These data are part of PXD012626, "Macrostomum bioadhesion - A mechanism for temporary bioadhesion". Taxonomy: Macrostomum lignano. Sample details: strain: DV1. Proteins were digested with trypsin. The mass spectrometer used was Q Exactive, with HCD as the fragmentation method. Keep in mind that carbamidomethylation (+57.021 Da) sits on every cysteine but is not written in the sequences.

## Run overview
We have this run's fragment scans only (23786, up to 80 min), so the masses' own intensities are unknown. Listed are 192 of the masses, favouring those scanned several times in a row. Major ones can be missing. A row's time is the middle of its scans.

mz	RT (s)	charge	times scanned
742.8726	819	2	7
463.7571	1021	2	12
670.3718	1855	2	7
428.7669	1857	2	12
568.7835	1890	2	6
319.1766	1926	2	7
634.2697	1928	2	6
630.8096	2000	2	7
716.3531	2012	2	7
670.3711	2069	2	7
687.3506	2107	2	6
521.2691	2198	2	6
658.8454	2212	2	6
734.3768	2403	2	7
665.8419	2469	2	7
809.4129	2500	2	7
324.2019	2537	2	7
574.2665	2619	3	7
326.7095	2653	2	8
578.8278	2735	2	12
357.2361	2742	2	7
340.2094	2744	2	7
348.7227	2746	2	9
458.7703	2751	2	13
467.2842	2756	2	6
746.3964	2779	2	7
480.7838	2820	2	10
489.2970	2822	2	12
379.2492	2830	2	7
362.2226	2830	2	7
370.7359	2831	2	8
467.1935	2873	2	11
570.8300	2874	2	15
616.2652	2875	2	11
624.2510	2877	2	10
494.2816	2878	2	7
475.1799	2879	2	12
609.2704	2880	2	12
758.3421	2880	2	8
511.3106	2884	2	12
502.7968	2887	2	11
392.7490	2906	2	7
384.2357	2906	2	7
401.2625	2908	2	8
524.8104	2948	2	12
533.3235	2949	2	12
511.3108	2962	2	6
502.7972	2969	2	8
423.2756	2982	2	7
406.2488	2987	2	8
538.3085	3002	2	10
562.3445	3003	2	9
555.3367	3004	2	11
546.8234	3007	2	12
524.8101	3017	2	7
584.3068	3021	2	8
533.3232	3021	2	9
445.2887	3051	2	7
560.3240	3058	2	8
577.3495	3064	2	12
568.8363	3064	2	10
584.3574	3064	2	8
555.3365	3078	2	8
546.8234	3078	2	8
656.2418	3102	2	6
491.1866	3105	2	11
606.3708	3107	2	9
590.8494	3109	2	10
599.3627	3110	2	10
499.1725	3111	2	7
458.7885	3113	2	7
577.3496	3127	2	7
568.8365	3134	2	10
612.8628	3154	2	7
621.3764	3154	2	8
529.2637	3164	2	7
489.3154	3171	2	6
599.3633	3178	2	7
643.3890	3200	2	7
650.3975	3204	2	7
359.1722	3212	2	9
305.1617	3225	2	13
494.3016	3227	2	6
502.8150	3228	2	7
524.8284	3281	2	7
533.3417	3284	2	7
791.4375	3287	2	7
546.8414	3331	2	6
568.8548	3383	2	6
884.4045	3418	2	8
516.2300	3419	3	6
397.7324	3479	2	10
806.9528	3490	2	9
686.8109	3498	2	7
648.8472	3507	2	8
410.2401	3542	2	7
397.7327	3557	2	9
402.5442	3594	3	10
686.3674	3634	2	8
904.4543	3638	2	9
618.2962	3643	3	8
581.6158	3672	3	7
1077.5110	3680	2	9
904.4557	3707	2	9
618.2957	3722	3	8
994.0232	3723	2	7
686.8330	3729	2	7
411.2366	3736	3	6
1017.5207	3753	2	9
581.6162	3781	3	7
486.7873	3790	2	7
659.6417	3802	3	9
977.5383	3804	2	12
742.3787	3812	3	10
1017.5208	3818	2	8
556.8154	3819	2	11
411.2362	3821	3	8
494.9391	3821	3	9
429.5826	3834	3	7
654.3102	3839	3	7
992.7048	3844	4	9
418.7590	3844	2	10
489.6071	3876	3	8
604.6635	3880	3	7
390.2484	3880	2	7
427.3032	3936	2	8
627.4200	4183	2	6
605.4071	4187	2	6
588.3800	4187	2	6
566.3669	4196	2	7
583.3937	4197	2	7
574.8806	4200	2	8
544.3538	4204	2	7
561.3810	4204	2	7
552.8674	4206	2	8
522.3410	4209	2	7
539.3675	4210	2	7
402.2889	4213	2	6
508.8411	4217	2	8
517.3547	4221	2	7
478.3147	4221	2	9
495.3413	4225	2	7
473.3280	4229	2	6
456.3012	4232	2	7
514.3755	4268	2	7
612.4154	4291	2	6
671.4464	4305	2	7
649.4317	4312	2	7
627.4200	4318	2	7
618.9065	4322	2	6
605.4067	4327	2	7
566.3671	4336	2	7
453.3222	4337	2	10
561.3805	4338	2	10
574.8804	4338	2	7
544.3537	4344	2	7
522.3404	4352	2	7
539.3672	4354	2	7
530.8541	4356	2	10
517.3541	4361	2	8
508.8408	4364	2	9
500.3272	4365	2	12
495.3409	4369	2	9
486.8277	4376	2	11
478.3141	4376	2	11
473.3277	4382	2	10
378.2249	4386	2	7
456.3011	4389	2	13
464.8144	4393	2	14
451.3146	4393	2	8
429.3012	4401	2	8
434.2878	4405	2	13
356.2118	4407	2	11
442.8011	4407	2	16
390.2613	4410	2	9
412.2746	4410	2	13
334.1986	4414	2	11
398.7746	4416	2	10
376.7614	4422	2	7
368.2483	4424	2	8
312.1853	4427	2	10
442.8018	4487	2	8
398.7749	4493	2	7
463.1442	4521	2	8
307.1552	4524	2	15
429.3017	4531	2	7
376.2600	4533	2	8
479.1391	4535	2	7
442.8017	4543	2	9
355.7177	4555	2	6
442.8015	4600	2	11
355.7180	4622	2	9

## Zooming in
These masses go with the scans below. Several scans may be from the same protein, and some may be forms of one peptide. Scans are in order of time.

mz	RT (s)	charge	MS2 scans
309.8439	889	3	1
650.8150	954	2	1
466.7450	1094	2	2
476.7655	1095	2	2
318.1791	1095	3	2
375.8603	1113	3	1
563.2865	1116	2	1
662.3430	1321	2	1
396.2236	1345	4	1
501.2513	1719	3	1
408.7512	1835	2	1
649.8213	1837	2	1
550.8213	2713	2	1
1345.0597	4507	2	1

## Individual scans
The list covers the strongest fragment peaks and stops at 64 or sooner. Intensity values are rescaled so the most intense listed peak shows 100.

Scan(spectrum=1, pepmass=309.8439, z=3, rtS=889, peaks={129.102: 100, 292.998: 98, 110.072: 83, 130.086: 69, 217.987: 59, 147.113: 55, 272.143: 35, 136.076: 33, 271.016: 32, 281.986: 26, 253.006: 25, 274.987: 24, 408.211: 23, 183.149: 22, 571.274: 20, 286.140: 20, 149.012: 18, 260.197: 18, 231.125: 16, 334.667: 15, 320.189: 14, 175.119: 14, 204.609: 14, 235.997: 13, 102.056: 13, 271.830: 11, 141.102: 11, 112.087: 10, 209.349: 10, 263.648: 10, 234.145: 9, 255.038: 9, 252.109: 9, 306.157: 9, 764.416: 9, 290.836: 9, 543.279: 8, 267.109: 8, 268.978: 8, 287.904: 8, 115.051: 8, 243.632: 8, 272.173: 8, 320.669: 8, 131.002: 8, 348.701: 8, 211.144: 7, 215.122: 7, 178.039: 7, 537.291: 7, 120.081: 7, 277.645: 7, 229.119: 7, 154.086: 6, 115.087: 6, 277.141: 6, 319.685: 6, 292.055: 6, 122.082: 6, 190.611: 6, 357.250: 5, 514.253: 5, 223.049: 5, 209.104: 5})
Ions assigned:
m/z 147.113: y1
m/z 260.197: y2
m/z 357.250: y3
m/z 271.830: y6 3+
m/z 290.836: y7 3+
m/z 115.051: b2
m/z 252.109: b3
m/z 408.211: b4
m/z 204.609: b4 2+
m/z 571.274: b5
m/z 286.140: b5 2+
m/z 334.667: b6 2+
m/z 129.102: y1-H2O
m/z 130.086: y1-NH3
m/z 543.279: a5
m/z 514.253: int. GHRY
m/z 110.072: H immonium
m/z 112.087: R-NH3 immonium
m/z 136.076: Y immonium
Hits:
1. GGHRYPIK	very strong, 99%

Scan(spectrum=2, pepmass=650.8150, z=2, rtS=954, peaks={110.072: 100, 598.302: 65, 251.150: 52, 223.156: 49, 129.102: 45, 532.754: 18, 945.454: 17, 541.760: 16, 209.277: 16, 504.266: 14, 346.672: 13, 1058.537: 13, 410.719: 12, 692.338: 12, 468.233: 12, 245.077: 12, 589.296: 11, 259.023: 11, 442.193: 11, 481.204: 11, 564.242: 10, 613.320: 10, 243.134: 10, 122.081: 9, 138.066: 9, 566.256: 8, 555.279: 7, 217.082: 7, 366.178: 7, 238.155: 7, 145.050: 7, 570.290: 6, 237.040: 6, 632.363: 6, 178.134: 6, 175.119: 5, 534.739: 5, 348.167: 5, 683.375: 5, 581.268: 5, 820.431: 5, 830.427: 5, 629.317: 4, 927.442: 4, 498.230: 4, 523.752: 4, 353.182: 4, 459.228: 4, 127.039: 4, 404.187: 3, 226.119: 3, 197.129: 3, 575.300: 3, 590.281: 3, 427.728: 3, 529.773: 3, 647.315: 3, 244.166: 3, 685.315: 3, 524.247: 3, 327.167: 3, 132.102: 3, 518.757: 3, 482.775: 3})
Ions assigned: -
Hits: not identified

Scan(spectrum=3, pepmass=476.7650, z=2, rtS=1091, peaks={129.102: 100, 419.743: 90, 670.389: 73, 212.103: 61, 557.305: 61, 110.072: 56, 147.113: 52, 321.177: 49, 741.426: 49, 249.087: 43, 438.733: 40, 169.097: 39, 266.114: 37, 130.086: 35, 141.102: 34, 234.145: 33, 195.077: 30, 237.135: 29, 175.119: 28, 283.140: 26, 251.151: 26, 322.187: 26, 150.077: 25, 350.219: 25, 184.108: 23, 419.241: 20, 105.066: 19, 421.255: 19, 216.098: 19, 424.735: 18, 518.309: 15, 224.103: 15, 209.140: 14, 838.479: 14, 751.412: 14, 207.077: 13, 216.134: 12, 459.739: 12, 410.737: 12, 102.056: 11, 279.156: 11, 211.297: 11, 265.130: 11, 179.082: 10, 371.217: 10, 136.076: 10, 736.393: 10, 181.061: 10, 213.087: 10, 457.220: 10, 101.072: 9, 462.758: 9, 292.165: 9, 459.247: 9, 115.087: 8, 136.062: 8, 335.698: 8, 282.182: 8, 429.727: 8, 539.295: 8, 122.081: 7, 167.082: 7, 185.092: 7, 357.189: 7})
Ions assigned:
m/z 147.113: y1
m/z 234.145: y2
m/z 321.177: y3
m/z 557.305: y5
m/z 279.156: y5 2+
m/z 670.389: y6
m/z 335.698: y6 2+
m/z 741.426: y7
m/z 371.217: y7 2+
m/z 838.479: y8
m/z 419.743: y8 2+
m/z 212.103: b2
m/z 283.140: b3
m/z 129.102: y1-H2O
m/z 130.086: y1-NH3
m/z 216.134: y2-H2O
m/z 539.295: y5-H2O
m/z 410.737: y8-H2O 2+
m/z 195.077: b2-NH3
m/z 265.130: b3-H2O
m/z 266.114: b3-NH3
m/z 184.108: a2
m/z 141.102: int. PA-CO
m/z 169.097: int. PA
m/z 209.140: int. HV-CO
m/z 237.135: int. HV
m/z 251.151: int. LH
m/z 282.182: int. PAL
m/z 322.187: int. ALH
m/z 350.219: int. LHV
m/z 419.241: int. PALH
m/z 421.255: int. ALHV
m/z 518.309: int. PALHV
m/z 110.072: H immonium
Hits:
1. NPALHVSSK	very strong, 99%

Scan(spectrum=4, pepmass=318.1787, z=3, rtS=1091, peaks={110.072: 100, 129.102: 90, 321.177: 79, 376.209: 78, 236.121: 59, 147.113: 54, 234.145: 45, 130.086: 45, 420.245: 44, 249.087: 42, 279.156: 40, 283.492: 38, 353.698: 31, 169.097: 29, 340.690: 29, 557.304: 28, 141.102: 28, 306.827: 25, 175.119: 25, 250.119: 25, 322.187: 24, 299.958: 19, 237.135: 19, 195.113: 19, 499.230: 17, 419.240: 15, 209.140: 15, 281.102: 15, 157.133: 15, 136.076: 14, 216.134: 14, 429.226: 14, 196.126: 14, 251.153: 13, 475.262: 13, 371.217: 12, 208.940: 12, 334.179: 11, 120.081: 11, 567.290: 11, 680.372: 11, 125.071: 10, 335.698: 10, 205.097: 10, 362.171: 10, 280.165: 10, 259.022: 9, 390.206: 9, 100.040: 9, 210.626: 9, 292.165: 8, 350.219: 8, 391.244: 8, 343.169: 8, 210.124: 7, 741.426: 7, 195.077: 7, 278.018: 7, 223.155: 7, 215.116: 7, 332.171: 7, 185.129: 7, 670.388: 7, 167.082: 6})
Same neutral mass as scan 3, at another charge and at about the same time. Recurring here: scan 3's y2, y3, y5, y5 2+, y6, y6 2+, y7 and y7 2+.
Ions assigned:
m/z 147.113: y1
m/z 234.145: y2
m/z 321.177: y3
m/z 420.245: y4
m/z 210.626: y4 2+
m/z 557.304: y5
m/z 279.156: y5 2+
m/z 670.388: y6
m/z 335.698: y6 2+
m/z 741.426: y7
m/z 371.217: y7 2+
m/z 280.165: y8 3+
m/z 129.102: y1-H2O
m/z 130.086: y1-NH3
m/z 216.134: y2-H2O
m/z 195.077: b2-NH3
m/z 322.187: int. ALH
m/z 350.219: int. LHV
m/z 419.240: int. PALH
m/z 110.072: H immonium
Hits:
1. NPALHVSSK	very strong, 99%

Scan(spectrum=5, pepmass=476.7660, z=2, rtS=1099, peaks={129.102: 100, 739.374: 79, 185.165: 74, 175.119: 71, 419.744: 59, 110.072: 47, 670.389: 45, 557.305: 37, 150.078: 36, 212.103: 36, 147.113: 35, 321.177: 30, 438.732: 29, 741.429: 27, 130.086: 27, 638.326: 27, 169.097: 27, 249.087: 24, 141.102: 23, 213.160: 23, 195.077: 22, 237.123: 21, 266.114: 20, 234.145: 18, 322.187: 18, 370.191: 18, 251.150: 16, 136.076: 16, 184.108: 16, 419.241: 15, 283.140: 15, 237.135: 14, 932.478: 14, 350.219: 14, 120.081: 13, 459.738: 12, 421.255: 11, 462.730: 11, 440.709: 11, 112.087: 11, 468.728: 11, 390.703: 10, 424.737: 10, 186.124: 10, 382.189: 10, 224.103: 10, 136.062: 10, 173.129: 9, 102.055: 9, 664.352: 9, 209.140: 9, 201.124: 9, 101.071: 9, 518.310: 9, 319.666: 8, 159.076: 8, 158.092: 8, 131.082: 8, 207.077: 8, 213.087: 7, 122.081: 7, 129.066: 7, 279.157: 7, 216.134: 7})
The same precursor as scan 3 and at about the same time. The peaks in common include that scan's y1, y2, y3, y5, y5 2+, y6, y7 and y8 2+.
Ions assigned:
m/z 147.113: y1
m/z 234.145: y2
m/z 321.177: y3
m/z 557.305: y5
m/z 279.157: y5 2+
m/z 670.389: y6
m/z 741.429: y7
m/z 419.744: y8 2+
m/z 212.103: b2
m/z 283.140: b3
m/z 129.102: y1-H2O
m/z 130.086: y1-NH3
m/z 216.134: y2-H2O
m/z 195.077: b2-NH3
m/z 266.114: b3-NH3
m/z 184.108: a2
m/z 322.187: int. ALH
m/z 350.219: int. LHV
m/z 419.241: int. PALH
m/z 421.255: int. ALHV
m/z 518.310: int. PALHV
m/z 110.072: H immonium
Hits:
1. NPALHVSSK	very strong, 99%

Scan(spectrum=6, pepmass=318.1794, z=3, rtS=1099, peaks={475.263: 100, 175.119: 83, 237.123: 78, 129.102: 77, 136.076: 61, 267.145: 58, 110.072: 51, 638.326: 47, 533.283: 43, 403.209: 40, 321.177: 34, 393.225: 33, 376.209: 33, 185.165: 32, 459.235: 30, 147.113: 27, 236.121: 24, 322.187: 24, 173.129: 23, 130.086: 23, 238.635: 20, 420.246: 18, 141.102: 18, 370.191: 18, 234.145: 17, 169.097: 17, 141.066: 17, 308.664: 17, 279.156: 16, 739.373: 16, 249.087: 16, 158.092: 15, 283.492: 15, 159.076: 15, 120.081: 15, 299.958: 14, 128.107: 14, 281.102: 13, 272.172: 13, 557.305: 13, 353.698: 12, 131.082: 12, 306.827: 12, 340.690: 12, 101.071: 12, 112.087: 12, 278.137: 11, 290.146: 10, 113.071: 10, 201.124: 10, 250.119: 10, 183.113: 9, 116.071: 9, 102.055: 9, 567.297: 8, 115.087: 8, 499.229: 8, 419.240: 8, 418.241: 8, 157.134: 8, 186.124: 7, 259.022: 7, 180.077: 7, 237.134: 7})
Same neutral mass as scan 3, in a different charge state and at about the same time. Shared peaks include that scan's y1, y2, y3, y5 and y5 2+.
Ions assigned:
m/z 147.113: y1
m/z 234.145: y2
m/z 321.177: y3
m/z 420.246: y4
m/z 557.305: y5
m/z 279.156: y5 2+
m/z 533.283: b5
m/z 267.145: b5 2+
m/z 129.102: y1-H2O
m/z 130.086: y1-NH3
m/z 322.187: int. ALH
m/z 419.240: int. PALH
m/z 110.072: H immonium
Hits:
1. NPALHVSSK	strong, 90%
2. LVTYGKDR as its M+1 isotope	very weak, 5%
More than one sequence is compatible with the scan.

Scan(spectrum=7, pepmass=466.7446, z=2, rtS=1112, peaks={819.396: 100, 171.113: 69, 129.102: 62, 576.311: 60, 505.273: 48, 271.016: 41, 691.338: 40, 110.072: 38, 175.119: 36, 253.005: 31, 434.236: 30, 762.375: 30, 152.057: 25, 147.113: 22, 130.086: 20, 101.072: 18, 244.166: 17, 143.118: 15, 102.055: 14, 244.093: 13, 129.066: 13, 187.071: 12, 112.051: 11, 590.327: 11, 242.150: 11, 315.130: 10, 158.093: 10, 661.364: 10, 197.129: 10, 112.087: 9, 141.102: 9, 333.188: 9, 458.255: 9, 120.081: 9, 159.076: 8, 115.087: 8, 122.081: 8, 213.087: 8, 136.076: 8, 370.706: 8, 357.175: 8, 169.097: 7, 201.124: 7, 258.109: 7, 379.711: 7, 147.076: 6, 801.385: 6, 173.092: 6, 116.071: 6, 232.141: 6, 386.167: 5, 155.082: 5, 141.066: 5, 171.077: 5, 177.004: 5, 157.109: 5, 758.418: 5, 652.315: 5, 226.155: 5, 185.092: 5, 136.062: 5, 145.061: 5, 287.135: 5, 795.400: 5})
Ions assigned:
m/z 175.119: y1
m/z 232.141: y2
m/z 333.188: y3
m/z 434.236: y4
m/z 505.273: y5
m/z 576.311: y6
m/z 691.338: y7
m/z 762.375: y8
m/z 819.396: y9
m/z 171.113: b2
m/z 242.150: b3
m/z 357.175: b4
m/z 157.109: y1-H2O
m/z 158.093: y1-NH3
m/z 801.385: y9-H2O
m/z 143.118: a2
m/z 101.072: int. GA-CO
m/z 129.066: int. GA
m/z 141.066: int. TG-H2O
m/z 155.082: int. AT-H2O
m/z 159.076: int. TG
m/z 173.092: int. AT
m/z 187.071: int. AD
m/z 244.093: int. GAD
m/z 258.109: int. ADA
m/z 315.130: int. GADA
m/z 112.087: R-NH3 immonium
Hits:
1. IGADAATTGR	very strong, 99%

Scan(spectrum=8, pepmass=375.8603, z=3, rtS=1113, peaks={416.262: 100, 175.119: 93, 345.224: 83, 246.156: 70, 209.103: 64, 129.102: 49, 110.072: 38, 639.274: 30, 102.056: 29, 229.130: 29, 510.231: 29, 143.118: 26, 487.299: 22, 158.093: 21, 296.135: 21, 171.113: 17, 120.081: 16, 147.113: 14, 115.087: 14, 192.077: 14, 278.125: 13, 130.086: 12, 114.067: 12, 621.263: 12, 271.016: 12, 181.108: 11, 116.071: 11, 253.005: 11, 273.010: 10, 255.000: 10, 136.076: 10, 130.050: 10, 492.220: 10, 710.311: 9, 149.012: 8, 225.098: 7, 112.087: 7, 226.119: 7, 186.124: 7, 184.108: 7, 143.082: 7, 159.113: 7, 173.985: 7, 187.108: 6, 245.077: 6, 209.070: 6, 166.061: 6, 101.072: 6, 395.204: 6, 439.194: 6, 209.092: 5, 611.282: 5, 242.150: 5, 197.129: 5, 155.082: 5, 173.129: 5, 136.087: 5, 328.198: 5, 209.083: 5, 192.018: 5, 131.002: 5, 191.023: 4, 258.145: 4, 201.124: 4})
Ions assigned:
m/z 175.119: y1
m/z 246.156: y2
m/z 345.224: y3
m/z 416.262: y4
m/z 487.299: y5
m/z 209.103: b2
m/z 296.135: b3
m/z 395.204: b4
m/z 510.231: b5
m/z 639.274: b6
m/z 710.311: b7
m/z 158.093: y1-NH3
m/z 229.130: y2-NH3
m/z 328.198: y3-NH3
m/z 278.125: b3-H2O
m/z 492.220: b5-H2O
m/z 621.263: b6-H2O
m/z 181.108: a2
m/z 611.282: a6
m/z 115.087: int. AA-CO
m/z 143.082: int. AA
m/z 143.118: int. AV-CO
m/z 159.113: int. SV-CO
m/z 171.113: int. AV
m/z 187.108: int. SV
m/z 225.098: int. HS
m/z 242.150: int. AAV
m/z 245.077: int. DE
m/z 439.194: int. HSVD
m/z 102.056: E immonium
m/z 110.072: H immonium
m/z 112.087: R-NH3 immonium
Hits:
1. AHSVDEAAVAR	very strong, 99%

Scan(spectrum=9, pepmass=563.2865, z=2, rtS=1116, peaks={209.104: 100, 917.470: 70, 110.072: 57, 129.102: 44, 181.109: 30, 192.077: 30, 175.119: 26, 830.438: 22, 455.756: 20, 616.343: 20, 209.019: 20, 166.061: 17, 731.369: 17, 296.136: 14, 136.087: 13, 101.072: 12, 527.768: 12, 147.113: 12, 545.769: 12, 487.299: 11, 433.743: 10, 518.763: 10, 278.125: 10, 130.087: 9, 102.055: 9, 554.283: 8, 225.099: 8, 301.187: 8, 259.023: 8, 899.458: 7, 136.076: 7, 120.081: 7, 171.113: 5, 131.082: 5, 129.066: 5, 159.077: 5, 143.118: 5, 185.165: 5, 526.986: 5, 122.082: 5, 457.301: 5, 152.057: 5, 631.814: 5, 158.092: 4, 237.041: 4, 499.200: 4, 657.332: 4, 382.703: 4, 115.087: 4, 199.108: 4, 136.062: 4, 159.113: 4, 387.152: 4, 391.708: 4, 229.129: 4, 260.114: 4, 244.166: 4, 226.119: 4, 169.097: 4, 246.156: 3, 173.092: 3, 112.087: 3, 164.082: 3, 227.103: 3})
The same neutral mass as scan 8, at another charge and at about the same time. Recurring here: that scan's b2, b3, y1, y2 and y5.
Ions assigned:
m/z 175.119: y1
m/z 246.156: y2
m/z 487.299: y5
m/z 616.343: y6
m/z 731.369: y7
m/z 830.438: y8
m/z 917.470: y9
m/z 527.768: y10 2+
m/z 209.104: b2
m/z 296.136: b3
m/z 158.092: y1-NH3
m/z 229.129: y2-NH3
m/z 899.458: y9-H2O
m/z 518.763: y10-H2O 2+
m/z 278.125: b3-H2O
m/z 181.109: a2
m/z 554.283: precursor-H2O 2+
m/z 143.118: int. AV-CO
m/z 171.113: int. AV
m/z 225.099: int. HS
m/z 387.152: int. DEAA
m/z 102.055: E immonium
m/z 110.072: H immonium
m/z 112.087: R-NH3 immonium
Hits:
1. AHSVDEAAVAR	very strong, 99%

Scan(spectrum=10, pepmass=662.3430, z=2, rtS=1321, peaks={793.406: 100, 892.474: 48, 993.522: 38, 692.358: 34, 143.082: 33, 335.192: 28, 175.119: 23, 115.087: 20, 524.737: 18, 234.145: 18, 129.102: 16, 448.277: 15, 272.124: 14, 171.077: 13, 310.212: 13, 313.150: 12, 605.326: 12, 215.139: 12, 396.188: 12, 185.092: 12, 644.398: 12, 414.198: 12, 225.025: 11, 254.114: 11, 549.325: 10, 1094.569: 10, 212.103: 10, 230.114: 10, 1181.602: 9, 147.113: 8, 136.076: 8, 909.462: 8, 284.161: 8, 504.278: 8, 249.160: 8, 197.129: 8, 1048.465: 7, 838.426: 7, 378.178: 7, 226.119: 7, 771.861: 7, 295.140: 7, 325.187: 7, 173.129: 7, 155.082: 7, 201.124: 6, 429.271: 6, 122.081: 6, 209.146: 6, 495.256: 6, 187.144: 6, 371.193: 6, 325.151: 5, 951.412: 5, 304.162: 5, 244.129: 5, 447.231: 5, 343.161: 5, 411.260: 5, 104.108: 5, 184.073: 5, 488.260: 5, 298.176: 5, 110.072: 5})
Ions assigned:
m/z 175.119: y1
m/z 304.162: y2
m/z 504.278: y4
m/z 605.326: y5
m/z 692.358: y6
m/z 793.406: y7
m/z 892.474: y8
m/z 993.522: y9
m/z 1094.569: y10
m/z 1181.602: y11
m/z 143.082: b2
m/z 230.114: b3
m/z 488.260: y9-H2O 2+
m/z 212.103: b3-H2O
m/z 313.150: b4-H2O
m/z 414.198: b5-H2O
m/z 115.087: a2
m/z 173.129: int. TV-CO
m/z 201.124: int. TV
Hits:
1. AASTTVTSTTVER	very strong, 99%

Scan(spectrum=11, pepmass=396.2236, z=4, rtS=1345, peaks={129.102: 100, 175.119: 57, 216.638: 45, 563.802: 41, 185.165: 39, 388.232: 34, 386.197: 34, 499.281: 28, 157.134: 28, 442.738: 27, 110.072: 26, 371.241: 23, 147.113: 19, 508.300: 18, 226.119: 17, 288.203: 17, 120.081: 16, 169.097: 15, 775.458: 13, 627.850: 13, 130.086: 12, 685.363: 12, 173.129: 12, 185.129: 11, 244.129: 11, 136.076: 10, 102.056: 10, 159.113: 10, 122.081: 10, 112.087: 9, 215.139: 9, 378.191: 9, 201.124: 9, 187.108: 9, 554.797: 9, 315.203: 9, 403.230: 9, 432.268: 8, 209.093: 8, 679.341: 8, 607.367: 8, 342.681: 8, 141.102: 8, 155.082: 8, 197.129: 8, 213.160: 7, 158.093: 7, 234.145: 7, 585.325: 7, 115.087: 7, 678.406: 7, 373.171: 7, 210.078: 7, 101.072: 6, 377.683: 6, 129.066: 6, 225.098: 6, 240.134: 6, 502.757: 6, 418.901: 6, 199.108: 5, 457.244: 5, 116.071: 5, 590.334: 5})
Ions assigned:
m/z 175.119: y1
m/z 432.268: y3
m/z 216.638: y3 2+
m/z 342.681: y5 2+
m/z 386.197: y6 2+
m/z 442.738: y7 2+
m/z 499.281: y8 2+
m/z 563.802: y9 2+
m/z 627.850: y10 2+
m/z 418.901: y10 3+
m/z 685.363: y11 2+
m/z 457.244: y11 3+
m/z 213.160: b2
m/z 585.325: b5
m/z 158.093: y1-NH3
m/z 377.683: y6-NH3 2+
m/z 554.797: y9-H2O 2+
m/z 185.165: a2
m/z 373.171: int. DKE
m/z 102.056: E immonium
m/z 110.072: H immonium
m/z 112.087: R-NH3 immonium
Hits:
1. LVDKEIISHDTRR	very strong, 99%

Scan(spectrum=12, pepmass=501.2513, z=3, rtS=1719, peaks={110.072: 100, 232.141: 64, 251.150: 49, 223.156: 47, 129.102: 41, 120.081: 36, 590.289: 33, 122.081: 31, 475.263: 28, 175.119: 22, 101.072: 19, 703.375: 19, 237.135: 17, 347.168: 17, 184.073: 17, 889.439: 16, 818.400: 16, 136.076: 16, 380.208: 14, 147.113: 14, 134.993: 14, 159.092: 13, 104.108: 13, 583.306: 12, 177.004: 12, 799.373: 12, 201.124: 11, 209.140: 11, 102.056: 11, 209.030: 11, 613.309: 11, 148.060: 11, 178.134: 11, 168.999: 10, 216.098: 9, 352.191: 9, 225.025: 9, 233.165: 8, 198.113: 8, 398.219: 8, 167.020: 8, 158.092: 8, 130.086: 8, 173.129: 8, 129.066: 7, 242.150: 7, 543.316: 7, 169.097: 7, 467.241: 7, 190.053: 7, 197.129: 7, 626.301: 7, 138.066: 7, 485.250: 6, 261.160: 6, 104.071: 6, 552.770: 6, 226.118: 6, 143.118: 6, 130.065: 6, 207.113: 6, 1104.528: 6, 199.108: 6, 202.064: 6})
Ions assigned:
m/z 175.119: y1
m/z 232.141: y2
m/z 347.168: y3
m/z 475.263: y4
m/z 590.289: y5
m/z 703.375: y6
m/z 352.191: y6 2+
m/z 818.400: y7
m/z 889.439: y8
m/z 1104.528: y10
m/z 552.770: y10 2+
m/z 626.301: y11 2+
m/z 251.150: b2
m/z 398.219: b3
m/z 485.250: b4
m/z 613.309: b5
m/z 799.373: b7
m/z 158.092: y1-NH3
m/z 380.208: b3-H2O
m/z 467.241: b4-H2O
m/z 223.156: a2
m/z 216.098: int. SQ
m/z 233.165: int. LF-CO
m/z 261.160: int. LF
m/z 101.072: Q immonium
m/z 110.072: H immonium
m/z 120.081: F immonium
Hits:
1. HLFSQADLDKDGR	very strong, 99%

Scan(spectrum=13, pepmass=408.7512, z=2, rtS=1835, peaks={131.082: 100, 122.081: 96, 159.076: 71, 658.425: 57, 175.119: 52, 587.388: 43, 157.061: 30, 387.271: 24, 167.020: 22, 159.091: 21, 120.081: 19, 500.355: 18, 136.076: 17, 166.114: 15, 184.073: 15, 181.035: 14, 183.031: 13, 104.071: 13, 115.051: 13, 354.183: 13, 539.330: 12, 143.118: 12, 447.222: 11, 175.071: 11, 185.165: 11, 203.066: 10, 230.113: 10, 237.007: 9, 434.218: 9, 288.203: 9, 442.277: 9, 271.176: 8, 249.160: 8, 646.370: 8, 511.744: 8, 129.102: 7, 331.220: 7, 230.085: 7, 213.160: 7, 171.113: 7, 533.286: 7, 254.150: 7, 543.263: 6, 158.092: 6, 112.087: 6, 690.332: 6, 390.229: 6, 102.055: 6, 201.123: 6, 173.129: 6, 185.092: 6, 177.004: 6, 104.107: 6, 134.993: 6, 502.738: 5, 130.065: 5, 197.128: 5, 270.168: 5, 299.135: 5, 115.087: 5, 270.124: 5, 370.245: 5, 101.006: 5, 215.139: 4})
Ions assigned:
m/z 175.119: y1
m/z 288.203: y2
m/z 387.271: y3
m/z 500.355: y4
m/z 587.388: y5
m/z 658.425: y6
m/z 159.076: b2
m/z 230.113: b3
m/z 158.092: y1-NH3
m/z 271.176: y2-NH3
m/z 370.245: y3-NH3
m/z 299.135: b4-H2O
m/z 131.082: a2
m/z 173.129: int. SI-CO
m/z 185.165: int. IV-CO
m/z 201.123: int. SI
m/z 213.160: int. IV
m/z 112.087: R-NH3 immonium
Hits:
1. SAASIVLR	very strong, 99%

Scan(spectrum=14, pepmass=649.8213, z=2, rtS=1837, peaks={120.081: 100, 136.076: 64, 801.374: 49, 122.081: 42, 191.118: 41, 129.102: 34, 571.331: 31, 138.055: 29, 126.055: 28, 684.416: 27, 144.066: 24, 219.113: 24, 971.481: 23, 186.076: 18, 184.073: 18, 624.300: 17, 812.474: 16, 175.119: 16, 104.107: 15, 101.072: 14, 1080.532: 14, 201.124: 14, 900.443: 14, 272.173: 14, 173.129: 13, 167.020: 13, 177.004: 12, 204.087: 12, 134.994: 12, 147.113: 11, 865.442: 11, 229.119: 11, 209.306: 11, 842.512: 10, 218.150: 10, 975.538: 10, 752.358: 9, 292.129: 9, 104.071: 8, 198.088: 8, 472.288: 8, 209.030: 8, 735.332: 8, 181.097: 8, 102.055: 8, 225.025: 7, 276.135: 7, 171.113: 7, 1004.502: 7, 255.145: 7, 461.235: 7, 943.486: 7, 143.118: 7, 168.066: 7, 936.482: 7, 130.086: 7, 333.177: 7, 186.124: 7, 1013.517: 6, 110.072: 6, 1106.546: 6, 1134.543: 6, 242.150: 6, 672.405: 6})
Ions assigned:
m/z 147.113: y1
m/z 218.150: y2
m/z 333.177: y3
m/z 461.235: y4
m/z 624.300: y5
m/z 752.358: y6
m/z 865.442: y7
m/z 936.482: y8
m/z 1080.532: y10
m/z 219.113: b2
m/z 276.135: b3
m/z 129.102: y1-H2O
m/z 130.086: y1-NH3
m/z 201.124: y2-NH3
m/z 735.332: y6-NH3
m/z 191.118: a2
m/z 101.072: Q immonium
m/z 120.081: F immonium
m/z 136.076: Y immonium
Hits:
1. FAGSALQYQDAK	very strong, 99%

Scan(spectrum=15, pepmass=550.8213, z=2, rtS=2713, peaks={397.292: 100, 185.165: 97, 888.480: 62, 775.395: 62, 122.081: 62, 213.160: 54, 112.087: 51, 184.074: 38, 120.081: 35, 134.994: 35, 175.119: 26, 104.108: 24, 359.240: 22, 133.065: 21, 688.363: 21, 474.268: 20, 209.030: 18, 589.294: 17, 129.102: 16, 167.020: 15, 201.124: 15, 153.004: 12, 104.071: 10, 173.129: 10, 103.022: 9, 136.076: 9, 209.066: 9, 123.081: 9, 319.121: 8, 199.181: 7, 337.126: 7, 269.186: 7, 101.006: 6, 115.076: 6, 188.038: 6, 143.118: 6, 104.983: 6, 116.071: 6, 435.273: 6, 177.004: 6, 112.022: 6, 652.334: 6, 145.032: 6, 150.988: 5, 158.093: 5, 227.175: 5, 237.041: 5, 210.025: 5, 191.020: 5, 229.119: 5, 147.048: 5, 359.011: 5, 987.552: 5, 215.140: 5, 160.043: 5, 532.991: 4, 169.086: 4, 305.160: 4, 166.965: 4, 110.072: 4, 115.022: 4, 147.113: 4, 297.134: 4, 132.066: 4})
Ions assigned:
m/z 175.119: y1
m/z 359.240: y3
m/z 474.268: y4
m/z 589.294: y5
m/z 688.363: y6
m/z 775.395: y7
m/z 888.480: y8
m/z 987.552: y9
m/z 213.160: b2
m/z 158.093: y1-NH3
m/z 185.165: a2
m/z 112.087: R-NH3 immonium
Hits:
1. LVISVDDLAR	very strong, 99%

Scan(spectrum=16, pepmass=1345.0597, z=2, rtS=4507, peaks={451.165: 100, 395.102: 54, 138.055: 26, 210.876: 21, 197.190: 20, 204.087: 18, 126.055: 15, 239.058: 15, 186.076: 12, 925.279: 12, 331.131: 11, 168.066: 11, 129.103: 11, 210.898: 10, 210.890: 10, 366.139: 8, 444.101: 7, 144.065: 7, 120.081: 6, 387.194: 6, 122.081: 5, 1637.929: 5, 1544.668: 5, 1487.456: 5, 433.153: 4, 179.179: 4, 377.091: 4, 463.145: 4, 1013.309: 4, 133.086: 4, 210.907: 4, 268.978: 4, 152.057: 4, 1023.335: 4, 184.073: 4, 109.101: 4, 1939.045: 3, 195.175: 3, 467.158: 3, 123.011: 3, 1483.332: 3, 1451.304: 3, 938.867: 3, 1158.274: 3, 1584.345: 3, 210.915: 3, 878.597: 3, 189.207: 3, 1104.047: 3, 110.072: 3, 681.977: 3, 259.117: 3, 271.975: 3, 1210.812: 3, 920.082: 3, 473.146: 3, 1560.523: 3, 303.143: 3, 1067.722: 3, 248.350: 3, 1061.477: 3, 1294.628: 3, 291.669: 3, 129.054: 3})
Ions assigned: -
Hits: unknown

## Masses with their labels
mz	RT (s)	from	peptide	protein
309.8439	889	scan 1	GGHRYPIK	T-complex protein 1 subunit alpha (A0A267DMU8)
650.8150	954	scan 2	unlabelled	-
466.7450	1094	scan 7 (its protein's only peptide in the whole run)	IGADAATTGR	FAS1 domain-containing protein (A0A1I8JED0) (rests on one peptide)
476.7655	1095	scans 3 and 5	NPALHVSSK	Reticulocalbin-3 (A0A1I8H5M9)
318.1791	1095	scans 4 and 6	NPALHVSSK	Reticulocalbin-3 (A0A1I8H5M9)
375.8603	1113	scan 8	AHSVDEAAVAR	PPM-type phosphatase domain-containing protein (A0A267G927)
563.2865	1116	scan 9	AHSVDEAAVAR	PPM-type phosphatase domain-containing protein (A0A267G927)
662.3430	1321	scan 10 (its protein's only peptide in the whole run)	AASTTVTSTTVER	PH domain-containing protein (A0A267GMF9) (rests on one peptide)
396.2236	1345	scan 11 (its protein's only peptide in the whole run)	LVDKEIISHDTRR	cytochrome-b5 reductase (A0A267G7S3) (rests on one peptide)
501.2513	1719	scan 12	HLFSQADLDKDGR	Reticulocalbin-3 (A0A1I8H5M9)
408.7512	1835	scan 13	SAASIVLR	T-complex protein 1 subunit alpha (A0A267DMU8)
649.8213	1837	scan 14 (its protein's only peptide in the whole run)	FAGSALQYQDAK	Vta1/callose synthase N-terminal domain-containing protein (A0A267FSP7) (rests on one peptide)
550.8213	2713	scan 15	LVISVDDLAR	T-complex protein 1 subunit alpha (A0A267DMU8)
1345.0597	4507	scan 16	unlabelled	-

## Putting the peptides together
- Scans 1, 13 and 15: 3 peptides of T-complex protein 1 subunit alpha (BOX15_Mlig005579g1, A0A267DMU8). These scans cover residues 144-153, 194-201 and 379-386 of its 552 residues.
- Scans 3, 4, 5, 6 and 12: 2 peptides of Reticulocalbin-3 (A0A1I8H5M9). These scans cover residues 35-43 and 289-301 of its 332 residues.